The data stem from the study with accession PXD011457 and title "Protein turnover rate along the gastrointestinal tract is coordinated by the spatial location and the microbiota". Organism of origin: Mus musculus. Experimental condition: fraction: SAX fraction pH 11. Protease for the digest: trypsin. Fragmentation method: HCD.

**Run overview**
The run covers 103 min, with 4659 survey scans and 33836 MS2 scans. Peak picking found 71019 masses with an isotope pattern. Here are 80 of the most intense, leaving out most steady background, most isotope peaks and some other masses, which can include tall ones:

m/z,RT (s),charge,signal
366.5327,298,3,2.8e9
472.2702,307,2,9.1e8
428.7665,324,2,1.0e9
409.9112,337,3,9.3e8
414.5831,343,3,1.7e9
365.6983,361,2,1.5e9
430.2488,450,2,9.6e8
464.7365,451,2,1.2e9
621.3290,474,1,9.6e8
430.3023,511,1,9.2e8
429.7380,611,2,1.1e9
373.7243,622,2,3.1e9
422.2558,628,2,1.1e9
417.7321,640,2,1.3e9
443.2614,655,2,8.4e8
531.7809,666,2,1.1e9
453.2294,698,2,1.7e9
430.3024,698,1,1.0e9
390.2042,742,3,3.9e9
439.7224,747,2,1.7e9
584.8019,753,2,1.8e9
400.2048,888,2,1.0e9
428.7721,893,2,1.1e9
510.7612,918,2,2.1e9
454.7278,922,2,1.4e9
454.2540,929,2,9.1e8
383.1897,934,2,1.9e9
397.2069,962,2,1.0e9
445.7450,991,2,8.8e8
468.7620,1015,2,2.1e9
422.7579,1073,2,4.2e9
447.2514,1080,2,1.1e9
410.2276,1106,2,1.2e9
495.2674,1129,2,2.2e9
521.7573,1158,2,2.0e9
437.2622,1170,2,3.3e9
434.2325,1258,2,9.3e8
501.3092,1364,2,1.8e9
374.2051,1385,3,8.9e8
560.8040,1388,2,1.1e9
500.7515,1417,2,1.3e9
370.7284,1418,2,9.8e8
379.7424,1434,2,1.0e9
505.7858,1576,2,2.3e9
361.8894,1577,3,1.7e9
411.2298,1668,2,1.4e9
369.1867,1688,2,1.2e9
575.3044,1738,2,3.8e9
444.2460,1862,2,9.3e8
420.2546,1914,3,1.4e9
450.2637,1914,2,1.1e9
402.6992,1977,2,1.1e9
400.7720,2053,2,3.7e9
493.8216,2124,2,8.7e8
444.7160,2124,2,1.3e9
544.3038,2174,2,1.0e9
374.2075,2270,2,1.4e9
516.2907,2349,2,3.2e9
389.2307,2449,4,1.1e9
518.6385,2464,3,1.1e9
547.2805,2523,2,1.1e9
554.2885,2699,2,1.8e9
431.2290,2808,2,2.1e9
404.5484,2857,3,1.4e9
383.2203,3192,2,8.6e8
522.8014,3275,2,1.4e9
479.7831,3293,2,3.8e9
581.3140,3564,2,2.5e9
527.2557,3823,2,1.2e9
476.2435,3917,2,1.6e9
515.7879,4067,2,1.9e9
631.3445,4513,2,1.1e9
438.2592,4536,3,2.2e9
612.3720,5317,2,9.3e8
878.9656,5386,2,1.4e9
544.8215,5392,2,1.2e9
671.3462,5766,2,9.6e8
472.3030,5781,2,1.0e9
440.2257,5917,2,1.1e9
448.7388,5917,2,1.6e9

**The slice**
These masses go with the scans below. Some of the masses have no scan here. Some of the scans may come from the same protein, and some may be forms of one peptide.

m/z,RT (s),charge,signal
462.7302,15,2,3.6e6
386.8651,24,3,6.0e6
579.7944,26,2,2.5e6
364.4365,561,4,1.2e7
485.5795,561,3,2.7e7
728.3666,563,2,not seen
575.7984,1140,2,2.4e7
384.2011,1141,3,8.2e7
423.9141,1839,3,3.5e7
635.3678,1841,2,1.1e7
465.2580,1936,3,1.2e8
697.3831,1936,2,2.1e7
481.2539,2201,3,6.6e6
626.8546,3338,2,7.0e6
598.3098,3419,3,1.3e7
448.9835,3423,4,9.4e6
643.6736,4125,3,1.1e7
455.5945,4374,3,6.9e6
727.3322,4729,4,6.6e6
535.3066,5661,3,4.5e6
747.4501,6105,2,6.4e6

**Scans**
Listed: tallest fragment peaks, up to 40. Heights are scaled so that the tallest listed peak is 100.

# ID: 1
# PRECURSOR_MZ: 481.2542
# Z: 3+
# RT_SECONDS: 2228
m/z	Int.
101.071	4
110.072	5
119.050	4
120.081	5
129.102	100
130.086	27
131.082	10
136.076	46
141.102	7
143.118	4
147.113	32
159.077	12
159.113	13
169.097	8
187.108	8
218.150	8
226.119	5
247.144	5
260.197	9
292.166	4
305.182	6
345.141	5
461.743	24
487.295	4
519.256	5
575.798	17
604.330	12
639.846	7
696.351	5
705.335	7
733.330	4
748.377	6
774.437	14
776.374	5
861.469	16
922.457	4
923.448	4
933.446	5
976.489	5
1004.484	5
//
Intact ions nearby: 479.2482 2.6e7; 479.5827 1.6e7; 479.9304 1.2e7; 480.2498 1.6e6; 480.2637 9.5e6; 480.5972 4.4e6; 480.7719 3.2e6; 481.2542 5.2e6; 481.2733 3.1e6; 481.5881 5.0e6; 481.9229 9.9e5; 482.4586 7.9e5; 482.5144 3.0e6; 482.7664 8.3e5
Identified fragments: 129.102 (y1-H2O); 130.086 (y1-NH3); 136.076 (immonium Y); 147.113 (y1); 218.150 (y2); 292.166 (b2); 305.182 (y3); 461.743 (y8²⁺); 519.256 (y9²⁺); 575.798 (y10²⁺); 639.846 (y11²⁺)
Call: YKLDC[+57.0215]RTSLSAK
Posterior probability: 0.99

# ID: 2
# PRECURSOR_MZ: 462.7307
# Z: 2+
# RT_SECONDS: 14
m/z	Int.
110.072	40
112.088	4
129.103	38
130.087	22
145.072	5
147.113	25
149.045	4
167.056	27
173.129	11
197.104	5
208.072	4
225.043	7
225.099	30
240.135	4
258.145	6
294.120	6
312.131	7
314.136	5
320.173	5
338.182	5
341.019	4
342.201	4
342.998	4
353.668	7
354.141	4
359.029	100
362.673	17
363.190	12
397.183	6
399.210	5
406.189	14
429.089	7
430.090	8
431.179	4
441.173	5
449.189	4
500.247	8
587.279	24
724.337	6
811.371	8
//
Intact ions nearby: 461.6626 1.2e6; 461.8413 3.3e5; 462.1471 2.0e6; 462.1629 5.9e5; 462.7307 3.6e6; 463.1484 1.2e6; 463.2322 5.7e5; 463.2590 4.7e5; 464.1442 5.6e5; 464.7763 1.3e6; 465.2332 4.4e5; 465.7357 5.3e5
Identified fragments: 110.072 (immonium H); 129.103 (y1-H2O); 130.087 (y1-NH3); 147.113 (y1); 173.129 (a2); 197.104 (int(SH-CO)); 225.099 (int(SH)); 258.145 (y2-H2O); 294.120 (int(SHS-H2O)); 312.131 (int(SHS)); 320.173 (b3-H2O); 338.182 (b3); 353.668 (y6-H2O²⁺); 354.141 (int(HSE)); 362.673 (y6²⁺); 363.190 (y3); 397.183 (y7-H2O²⁺); 406.189 (y7²⁺); 441.173 (int(SHSE)); 449.189 (int(SHSH)); 500.247 (y4); 587.279 (y5); 724.337 (y6); 811.371 (y7)
Call: LSHSHSEK
Posterior probability: 0.99

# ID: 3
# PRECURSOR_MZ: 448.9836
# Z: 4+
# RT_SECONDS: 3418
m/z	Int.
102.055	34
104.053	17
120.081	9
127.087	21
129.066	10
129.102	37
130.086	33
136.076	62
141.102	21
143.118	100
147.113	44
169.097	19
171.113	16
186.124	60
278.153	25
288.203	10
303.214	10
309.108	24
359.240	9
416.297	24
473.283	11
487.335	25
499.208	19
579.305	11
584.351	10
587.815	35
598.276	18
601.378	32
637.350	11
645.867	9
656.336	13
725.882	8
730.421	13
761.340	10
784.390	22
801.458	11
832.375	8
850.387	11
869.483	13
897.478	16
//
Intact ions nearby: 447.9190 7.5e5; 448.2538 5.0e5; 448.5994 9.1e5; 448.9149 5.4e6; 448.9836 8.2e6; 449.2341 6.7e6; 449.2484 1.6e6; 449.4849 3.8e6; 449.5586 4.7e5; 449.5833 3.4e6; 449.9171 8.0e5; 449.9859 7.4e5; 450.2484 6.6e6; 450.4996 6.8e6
Identified fragments: 102.055 (immonium E); 129.102 (y1-H2O); 130.086 (y1-NH3); 136.076 (immonium Y); 147.113 (y1); 186.124 (a2); 303.214 (y2); 416.297 (y3); 487.335 (y4); 584.351 (y5-NH3); 601.378 (y5); 637.350 (y11-NH3²⁺); 645.867 (y11²⁺); 725.882 (y12²⁺); 730.421 (y6); 801.458 (y7)
Call: NVEC[+57.0215]ARVYAENAIRK
Posterior probability: 0.99

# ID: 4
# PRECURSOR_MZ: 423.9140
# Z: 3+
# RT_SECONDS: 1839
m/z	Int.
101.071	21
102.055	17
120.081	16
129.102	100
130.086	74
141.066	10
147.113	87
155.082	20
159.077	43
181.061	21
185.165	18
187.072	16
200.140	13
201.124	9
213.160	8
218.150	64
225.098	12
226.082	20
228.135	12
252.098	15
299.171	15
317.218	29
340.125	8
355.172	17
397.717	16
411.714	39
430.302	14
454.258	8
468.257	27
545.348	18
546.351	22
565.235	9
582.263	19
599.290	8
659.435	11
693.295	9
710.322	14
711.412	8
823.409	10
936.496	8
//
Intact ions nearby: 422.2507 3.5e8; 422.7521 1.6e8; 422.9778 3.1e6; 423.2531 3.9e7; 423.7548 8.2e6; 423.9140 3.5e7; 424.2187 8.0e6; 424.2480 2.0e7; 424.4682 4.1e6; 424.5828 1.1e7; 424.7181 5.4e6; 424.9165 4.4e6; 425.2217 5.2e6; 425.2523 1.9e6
Identified fragments: 101.071 (a1); 102.055 (immonium E); 129.102 (y1-H2O); 130.086 (y1-NH3); 147.113 (y1); 185.165 (int(LV-CO)); 200.140 (y2-H2O); 201.124 (y2-NH3); 213.160 (int(LV)); 218.150 (y2); 225.098 (b2-H2O); 226.082 (b2-NH3); 317.218 (y3); 355.172 (b6-H2O²⁺); 411.714 (b7-H2O²⁺); 430.302 (y4); 468.257 (b8-H2O²⁺); 582.263 (b5-NH3); 599.290 (b5); 710.322 (b6-NH3); 823.409 (b7-NH3); 936.496 (b8-NH3)
Call: QNAERQLLVAK
Posterior probability: 0.99

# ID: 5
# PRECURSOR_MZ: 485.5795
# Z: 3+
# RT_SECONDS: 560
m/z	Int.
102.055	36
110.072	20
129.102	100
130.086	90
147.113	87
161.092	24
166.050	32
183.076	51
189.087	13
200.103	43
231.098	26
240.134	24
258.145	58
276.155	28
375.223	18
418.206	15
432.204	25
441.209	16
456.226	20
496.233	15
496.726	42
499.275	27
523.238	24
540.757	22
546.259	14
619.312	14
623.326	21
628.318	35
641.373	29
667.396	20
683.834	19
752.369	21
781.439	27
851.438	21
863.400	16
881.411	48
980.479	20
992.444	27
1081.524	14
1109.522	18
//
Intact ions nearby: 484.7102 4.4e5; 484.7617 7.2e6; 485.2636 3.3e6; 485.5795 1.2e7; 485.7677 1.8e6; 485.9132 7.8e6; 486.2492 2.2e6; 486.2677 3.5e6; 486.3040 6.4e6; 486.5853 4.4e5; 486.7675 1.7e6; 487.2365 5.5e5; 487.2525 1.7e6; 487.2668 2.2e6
Identified fragments: 102.055 (immonium E); 110.072 (immonium H); 129.102 (y1-H2O); 130.086 (y1-NH3); 147.113 (y1); 183.076 (b2-NH3); 200.103 (b2); 258.145 (y2-H2O); 276.155 (y2); 375.223 (y3); 499.275 (y8²⁺); 540.757 (b9²⁺); 619.312 (y10-H2O²⁺); 628.318 (y10²⁺); 683.834 (y11-NH3²⁺)
Call: AQEEHRTVEVEK
Posterior probability: 0.90

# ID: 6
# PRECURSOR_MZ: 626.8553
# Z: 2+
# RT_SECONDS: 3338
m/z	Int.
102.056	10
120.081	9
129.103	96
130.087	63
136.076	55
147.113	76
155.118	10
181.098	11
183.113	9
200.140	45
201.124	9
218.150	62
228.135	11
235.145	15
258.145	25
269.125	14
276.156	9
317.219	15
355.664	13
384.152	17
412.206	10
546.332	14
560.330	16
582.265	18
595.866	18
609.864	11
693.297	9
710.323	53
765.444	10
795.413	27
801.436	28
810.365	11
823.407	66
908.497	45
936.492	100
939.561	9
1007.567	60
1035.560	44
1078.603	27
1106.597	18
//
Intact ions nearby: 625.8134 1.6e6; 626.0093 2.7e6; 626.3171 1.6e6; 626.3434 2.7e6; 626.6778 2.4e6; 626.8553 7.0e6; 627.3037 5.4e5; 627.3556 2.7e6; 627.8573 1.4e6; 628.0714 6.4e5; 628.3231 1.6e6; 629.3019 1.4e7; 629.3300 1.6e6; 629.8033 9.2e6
Compared with scan 4, this peptide measures about 17.02 Da lighter. Shared peaks include that scan's y1, y2 and y3. Moved by the same mass: scan 4's b5 to 582.265.
Identified fragments: 102.056 (immonium E); 129.103 (y1-H2O); 130.087 (y1-NH3); 147.113 (y1); 200.140 (y2-H2O); 201.124 (y2-NH3); 218.150 (y2); 269.125 (a3); 317.219 (y3); 355.664 (b6²⁺); 412.206 (b7²⁺); 582.265 (b5); 693.297 (b6-NH3); 710.323 (b6); 795.413 (a7); 823.407 (b7); 908.497 (a8); 936.492 (b8); 939.561 (y8-NH3); 1007.567 (a9); 1035.560 (b9); 1078.603 (a10); 1106.597 (b10)
Call: [-17.0265]-QNAERQLLVAK
Posterior probability: 0.98

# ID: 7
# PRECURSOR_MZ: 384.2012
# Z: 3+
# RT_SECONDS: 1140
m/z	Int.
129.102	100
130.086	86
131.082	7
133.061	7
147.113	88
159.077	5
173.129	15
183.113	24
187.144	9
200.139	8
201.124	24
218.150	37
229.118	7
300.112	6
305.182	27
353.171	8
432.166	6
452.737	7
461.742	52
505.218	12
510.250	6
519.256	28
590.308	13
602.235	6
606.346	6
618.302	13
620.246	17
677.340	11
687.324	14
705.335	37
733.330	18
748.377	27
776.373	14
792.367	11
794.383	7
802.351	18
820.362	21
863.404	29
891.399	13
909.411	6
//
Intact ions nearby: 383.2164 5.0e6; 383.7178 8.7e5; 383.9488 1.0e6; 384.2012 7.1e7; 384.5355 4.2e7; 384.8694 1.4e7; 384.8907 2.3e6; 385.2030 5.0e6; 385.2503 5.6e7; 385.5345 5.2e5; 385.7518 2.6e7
Against scan 1, the neutral mass is about 291.16 Da lighter. Shared peaks include that scan's y1, y2, y3, y8²⁺ and y9²⁺.
Identified fragments: 129.102 (y1-H2O); 130.086 (y1-NH3); 131.082 (int(SA-CO)); 147.113 (y1); 159.077 (int(SA)); 200.139 (y2-H2O); 201.124 (a2); 218.150 (y2); 229.118 (b2); 305.182 (y3); 432.166 (int(DC[+57.0215]R)); 452.737 (y8-H2O²⁺); 461.742 (y8²⁺); 505.218 (int(C[+57.0215]RTS)); 510.250 (y9-H2O²⁺); 519.256 (y9²⁺); 606.346 (y6); 705.335 (a6); 733.330 (b6)
Call: LDC[+57.0215]RTSLSAK
Posterior probability: 0.99

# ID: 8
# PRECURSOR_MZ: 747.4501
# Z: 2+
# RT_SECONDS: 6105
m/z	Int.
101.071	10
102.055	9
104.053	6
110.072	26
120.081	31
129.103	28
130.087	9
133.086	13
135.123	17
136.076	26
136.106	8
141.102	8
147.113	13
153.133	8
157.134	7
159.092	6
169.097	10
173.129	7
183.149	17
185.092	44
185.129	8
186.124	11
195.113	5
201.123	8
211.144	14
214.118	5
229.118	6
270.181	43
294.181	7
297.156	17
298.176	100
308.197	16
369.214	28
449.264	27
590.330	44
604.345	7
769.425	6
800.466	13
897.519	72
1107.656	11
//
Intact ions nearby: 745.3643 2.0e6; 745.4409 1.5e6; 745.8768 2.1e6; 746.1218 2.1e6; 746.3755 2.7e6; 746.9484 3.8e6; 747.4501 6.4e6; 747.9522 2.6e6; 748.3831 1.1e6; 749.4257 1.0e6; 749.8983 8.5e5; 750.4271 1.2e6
Identified fragments: no assignments
Call: no reliable match

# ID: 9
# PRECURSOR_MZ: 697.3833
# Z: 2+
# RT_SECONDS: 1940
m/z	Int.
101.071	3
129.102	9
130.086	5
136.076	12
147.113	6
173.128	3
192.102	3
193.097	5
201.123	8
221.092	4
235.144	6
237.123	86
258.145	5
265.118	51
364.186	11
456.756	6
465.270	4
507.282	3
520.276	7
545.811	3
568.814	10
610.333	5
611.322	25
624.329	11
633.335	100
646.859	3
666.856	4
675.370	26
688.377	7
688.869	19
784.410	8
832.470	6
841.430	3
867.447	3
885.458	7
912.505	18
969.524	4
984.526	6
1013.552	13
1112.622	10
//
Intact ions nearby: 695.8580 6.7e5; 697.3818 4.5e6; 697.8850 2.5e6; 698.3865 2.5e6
Identified fragments: 129.102 (y1-H2O); 130.086 (y1-NH3); 136.076 (immonium Y); 147.113 (y1); 173.128 (int(VT-CO)); 201.123 (int(VT)); 237.123 (a2); 258.145 (y2-H2O); 265.118 (b2); 364.186 (b3); 456.756 (y7-NH3²⁺); 465.270 (y7²⁺); 507.282 (y8-NH3²⁺); 520.276 (y4); 624.329 (b10²⁺); 646.859 (y10²⁺); 688.377 (parent-H2O²⁺); 688.869 (parent-NH3²⁺); 912.505 (y7-NH3); 1013.552 (y8-NH3); 1112.622 (y9-NH3)
Call: TYVTPRRPFEK
Posterior probability: 0.99

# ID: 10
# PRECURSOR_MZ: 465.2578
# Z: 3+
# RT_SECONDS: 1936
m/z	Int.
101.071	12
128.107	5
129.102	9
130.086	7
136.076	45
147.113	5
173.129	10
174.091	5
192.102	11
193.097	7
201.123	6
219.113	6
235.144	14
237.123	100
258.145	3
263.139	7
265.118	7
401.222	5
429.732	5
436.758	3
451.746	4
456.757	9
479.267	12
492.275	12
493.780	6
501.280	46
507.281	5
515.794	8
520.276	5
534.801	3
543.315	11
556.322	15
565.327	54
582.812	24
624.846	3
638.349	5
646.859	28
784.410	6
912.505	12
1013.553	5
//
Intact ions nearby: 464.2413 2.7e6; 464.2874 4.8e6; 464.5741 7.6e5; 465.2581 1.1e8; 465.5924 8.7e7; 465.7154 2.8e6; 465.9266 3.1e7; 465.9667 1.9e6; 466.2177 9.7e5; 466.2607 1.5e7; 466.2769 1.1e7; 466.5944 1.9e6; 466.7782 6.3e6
Same neutral mass as scan 9, at another charge and at about the same time. The peaks in common include that scan's b2, y1, y4 and y10²⁺.
Identified fragments: 129.102 (y1-H2O); 130.086 (y1-NH3); 136.076 (immonium Y); 147.113 (y1); 173.129 (int(VT-CO)); 201.123 (int(VT)); 235.144 (int(YV-CO)); 237.123 (a2); 258.145 (y2-H2O); 263.139 (int(YV)); 265.118 (b2); 456.757 (y7-NH3²⁺); 507.281 (y8-NH3²⁺); 515.794 (y8²⁺); 520.276 (y4); 556.322 (y9-H2O²⁺); 565.327 (y9²⁺); 638.349 (y10-NH3²⁺); 646.859 (y10²⁺); 912.505 (y7-NH3); 1013.553 (y8-NH3)
Call: TYVTPRRPFEK
Posterior probability: 0.99

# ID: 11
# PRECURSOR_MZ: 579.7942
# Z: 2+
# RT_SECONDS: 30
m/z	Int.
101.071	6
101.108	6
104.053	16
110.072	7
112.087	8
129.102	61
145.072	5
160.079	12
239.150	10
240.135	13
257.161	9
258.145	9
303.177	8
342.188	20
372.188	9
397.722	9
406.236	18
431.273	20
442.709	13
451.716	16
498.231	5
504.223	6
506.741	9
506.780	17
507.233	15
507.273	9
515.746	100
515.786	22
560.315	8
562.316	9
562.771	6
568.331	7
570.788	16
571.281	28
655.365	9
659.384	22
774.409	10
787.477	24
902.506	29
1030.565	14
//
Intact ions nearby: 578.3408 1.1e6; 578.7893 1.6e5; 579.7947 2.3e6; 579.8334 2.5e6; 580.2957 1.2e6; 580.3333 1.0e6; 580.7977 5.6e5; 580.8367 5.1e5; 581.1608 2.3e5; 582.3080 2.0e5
Identified fragments: 101.071 (immonium Q); 101.108 (immonium K); 104.053 (immonium M); 110.072 (immonium H); 112.087 (immonium R-NH3); 129.102 (y1-H2O); 257.161 (y2-H2O); 258.145 (y2-NH3); 397.722 (y6-NH3²⁺); 406.236 (y6²⁺); 431.273 (y3); 442.709 (b7²⁺); 498.231 (b8-NH3²⁺); 504.223 (b4); 506.741 (b8²⁺); 568.331 (y4); 570.788 (parent-H2O²⁺); 571.281 (parent-NH3²⁺); 655.365 (y5)
Call: MTDRSHRQK
Posterior probability: 0.99

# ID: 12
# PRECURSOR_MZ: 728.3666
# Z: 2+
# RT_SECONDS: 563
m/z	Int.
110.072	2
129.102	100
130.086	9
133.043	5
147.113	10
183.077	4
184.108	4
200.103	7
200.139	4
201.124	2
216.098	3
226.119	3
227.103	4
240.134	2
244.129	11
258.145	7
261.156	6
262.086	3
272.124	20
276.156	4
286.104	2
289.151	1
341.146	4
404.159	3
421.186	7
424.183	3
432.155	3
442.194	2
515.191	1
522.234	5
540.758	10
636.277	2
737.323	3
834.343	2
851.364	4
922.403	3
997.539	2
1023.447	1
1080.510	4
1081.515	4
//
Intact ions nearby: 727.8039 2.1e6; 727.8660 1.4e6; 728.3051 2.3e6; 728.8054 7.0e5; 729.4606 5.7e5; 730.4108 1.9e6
Identified fragments: 110.072 (immonium H); 129.102 (y1-H2O); 130.086 (y1-NH3); 147.113 (y1); 183.077 (b2-NH3); 200.103 (b2); 258.145 (y2-H2O); 276.156 (y2); 540.758 (b9²⁺); 997.539 (y8); 1080.510 (b9); 1081.515 (b9 iso1)
Call: AQEEHRTVEVEK selected as M+1
Posterior probability: 0.90

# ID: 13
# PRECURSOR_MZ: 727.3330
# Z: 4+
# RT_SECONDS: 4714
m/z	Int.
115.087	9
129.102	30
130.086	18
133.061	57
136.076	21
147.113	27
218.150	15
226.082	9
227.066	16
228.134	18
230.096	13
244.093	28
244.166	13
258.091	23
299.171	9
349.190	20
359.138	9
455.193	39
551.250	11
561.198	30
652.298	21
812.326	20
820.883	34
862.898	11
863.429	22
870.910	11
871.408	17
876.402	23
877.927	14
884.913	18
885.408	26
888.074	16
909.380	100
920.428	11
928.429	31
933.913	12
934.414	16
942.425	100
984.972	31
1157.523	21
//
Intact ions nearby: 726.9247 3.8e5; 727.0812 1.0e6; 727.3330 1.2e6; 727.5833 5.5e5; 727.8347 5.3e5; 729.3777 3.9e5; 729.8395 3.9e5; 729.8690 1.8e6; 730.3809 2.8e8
Identified fragments: 129.102 (y1-H2O); 130.086 (y1-NH3); 136.076 (immonium Y); 147.113 (y1); 218.150 (y2); 226.082 (b2-H2O); 227.066 (b2-NH3); 228.134 (int(NI)); 230.096 (int(PC[+57.0215]-CO)); 244.093 (b2); 258.091 (int(PC[+57.0215])); 349.190 (y3); 359.138 (int(PC[+57.0215]T)); 455.193 (y8²⁺); 551.250 (y5); 561.198 (int(PC[+57.0215]TSD)); 652.298 (y6); 812.326 (y7); 876.402 (b15-H2O²⁺); 885.408 (b15²⁺); 888.074 (y23³⁺); 909.380 (y8); 933.913 (b16-NH3²⁺); 934.414 (b16-NH3²⁺ iso1); 942.425 (b16²⁺)
Call: DQGNASPRYIRC[+57.0215]TSYNIPC[+57.0215]TSDMAK selected as M+1
Posterior probability: 0.90

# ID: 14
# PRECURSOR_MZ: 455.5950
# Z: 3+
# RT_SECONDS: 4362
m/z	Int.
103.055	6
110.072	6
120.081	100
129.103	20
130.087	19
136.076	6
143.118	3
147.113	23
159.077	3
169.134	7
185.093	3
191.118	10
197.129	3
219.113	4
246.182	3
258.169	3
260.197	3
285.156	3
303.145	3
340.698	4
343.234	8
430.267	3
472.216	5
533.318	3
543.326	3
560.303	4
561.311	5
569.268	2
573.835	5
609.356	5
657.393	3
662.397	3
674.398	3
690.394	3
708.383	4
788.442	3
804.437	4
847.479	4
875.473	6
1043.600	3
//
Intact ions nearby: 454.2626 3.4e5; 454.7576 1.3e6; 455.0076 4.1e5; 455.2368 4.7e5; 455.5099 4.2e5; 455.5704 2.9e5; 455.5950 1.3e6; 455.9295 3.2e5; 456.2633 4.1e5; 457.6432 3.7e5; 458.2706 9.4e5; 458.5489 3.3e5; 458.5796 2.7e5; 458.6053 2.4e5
Identified fragments: 120.081 (immonium F); 129.103 (y1-H2O); 130.087 (y1-NH3); 136.076 (immonium Y); 147.113 (y1); 169.134 (int(PV-CO)); 185.093 (int(SP)); 191.118 (a2); 197.129 (int(PV)); 219.113 (b2); 246.182 (y2); 343.234 (y3); 430.267 (y4); 560.303 (b10²⁺); 573.835 (y10²⁺); 609.356 (y11²⁺); 657.393 (y6); 708.383 (b6); 804.437 (b7-NH3)
Call: FAYRAVLNSPVK
Posterior probability: 0.99

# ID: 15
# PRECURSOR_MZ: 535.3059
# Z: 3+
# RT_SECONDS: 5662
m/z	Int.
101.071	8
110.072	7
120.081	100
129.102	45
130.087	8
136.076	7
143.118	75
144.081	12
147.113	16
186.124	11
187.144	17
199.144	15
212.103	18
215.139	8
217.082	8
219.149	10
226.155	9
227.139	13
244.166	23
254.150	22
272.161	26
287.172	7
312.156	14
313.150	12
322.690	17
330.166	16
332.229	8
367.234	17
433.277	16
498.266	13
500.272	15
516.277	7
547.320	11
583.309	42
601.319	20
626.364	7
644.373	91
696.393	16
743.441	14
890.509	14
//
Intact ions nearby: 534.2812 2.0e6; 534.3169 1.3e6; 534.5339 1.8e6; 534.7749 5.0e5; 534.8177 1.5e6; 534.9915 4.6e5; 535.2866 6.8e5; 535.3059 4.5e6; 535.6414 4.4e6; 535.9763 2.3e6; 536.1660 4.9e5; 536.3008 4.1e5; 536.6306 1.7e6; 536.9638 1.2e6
Identified fragments: 120.081 (immonium F); 129.102 (y1-H2O); 130.087 (y1-NH3); 143.118 (a1); 147.113 (y1); 186.124 (int(GK)); 187.144 (int(TL-CO)); 212.103 (int(PN)); 215.139 (int(TL)); 217.082 (int(DT)); 244.166 (a2); 254.150 (b2-H2O); 272.161 (b2); 287.172 (int(TGK)); 312.156 (int(TLD-H2O)); 313.150 (int(PNT)); 322.690 (y6²⁺); 330.166 (int(TLD)); 332.229 (y3); 367.234 (b3-H2O); 433.277 (y4); 498.266 (int(PNTGK)); 500.272 (b4); 547.320 (y5); 583.309 (b5-H2O); 601.319 (b5); 626.364 (y6-H2O); 644.373 (y6); 696.393 (b6-H2O); 743.441 (y7); 890.509 (y8)
Call: [+57.0215]-LTLDTIFVPNTGKK
Posterior probability: 0.75
Lower-ranked matches: none of these - 0.25

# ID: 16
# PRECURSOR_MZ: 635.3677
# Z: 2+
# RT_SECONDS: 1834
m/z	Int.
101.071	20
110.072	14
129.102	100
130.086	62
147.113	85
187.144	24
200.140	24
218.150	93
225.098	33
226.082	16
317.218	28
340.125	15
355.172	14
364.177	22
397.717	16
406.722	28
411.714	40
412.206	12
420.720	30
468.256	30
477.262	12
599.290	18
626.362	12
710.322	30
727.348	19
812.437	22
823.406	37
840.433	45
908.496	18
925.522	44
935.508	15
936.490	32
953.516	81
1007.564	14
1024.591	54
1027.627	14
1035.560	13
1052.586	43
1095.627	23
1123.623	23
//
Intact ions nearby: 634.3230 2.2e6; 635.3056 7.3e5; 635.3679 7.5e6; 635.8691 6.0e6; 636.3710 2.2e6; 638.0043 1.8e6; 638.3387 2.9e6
Same neutral mass as scan 4, at another charge and at about the same time. Shared peaks include scan 4's b5, y1, y2 and y3.
Identified fragments: 101.071 (a1); 129.102 (y1-H2O); 130.086 (y1-NH3); 147.113 (y1); 200.140 (y2-H2O); 218.150 (y2); 225.098 (b2-H2O); 226.082 (b2-NH3); 317.218 (y3); 355.172 (b6-H2O²⁺); 364.177 (b6²⁺); 411.714 (b7-H2O²⁺); 412.206 (b7-NH3²⁺); 420.720 (b7²⁺); 468.256 (b8-H2O²⁺); 477.262 (b8²⁺); 599.290 (b5); 626.362 (parent-H2O²⁺); 710.322 (b6-NH3); 727.348 (b6); 812.437 (a7); 823.406 (b7-NH3); 840.433 (b7); 925.522 (a8); 935.508 (b8-H2O); 936.490 (b8-NH3); 953.516 (b8); 1024.591 (a9); 1027.627 (y9); 1035.560 (b9-NH3); 1052.586 (b9); 1095.627 (a10); 1123.623 (b10)
Call: QNAERQLLVAK
Posterior probability: 0.99

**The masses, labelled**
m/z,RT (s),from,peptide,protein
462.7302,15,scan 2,LSHSHSEK,Stim1
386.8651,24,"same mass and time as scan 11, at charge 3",MTDRSHRQK,Stim1
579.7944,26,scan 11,MTDRSHRQK,Stim1
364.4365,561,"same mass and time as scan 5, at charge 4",AQEEHRTVEVEK,Stim1
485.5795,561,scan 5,AQEEHRTVEVEK,Stim1
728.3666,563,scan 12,AQEEHRTVEVEK selected as M+1,Stim1
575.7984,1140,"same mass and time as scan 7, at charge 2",LDC[+57.0215]RTSLSAK,Vdac3
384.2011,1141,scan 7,LDC[+57.0215]RTSLSAK,Vdac3
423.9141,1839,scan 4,QNAERQLLVAK,Stim1
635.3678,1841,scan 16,QNAERQLLVAK,Stim1
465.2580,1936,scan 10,TYVTPRRPFEK,Rps9
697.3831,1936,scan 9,TYVTPRRPFEK,Rps9
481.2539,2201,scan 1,YKLDC[+57.0215]RTSLSAK,Vdac3
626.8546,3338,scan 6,[-17.0265]-QNAERQLLVAK,Stim1
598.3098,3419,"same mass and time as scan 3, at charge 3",NVEC[+57.0215]ARVYAENAIRK,Chmp1a
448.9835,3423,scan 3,NVEC[+57.0215]ARVYAENAIRK,Chmp1a
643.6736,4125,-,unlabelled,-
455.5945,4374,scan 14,FAYRAVLNSPVK,Sec24c
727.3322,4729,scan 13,DQGNASPRYIRC[+57.0215]TSYNIPC[+57.0215]TSDMAK selected as M+1,Sec24c
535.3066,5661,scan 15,[+57.0215]-LTLDTIFVPNTGKK (uncertain),"Vdac3, if the peptide is right"
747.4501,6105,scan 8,unlabelled,-

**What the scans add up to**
- Scans 1 and 7: 2 peptides of Non-selective voltage-gated ion channel VDAC3 (Vdac3, Q60931). These scans cover residues 225-236 of its 283 residues. Scan 15 may belong here too.
- Scans 2, 4, 5, 6, 11, 12 and 16: 4 peptides of Stromal interaction molecule 1 (Stim1, P70302). These scans cover residues 23-30, 181-189, 268-279 and 367-377 of its 685 residues.
- Scans 13 and 14: 2 peptides of SEC24 homolog C, COPII coat complex component (Sec24c, G3X972). These scans cover residues 367-391 and 856-867 of its 1096 residues.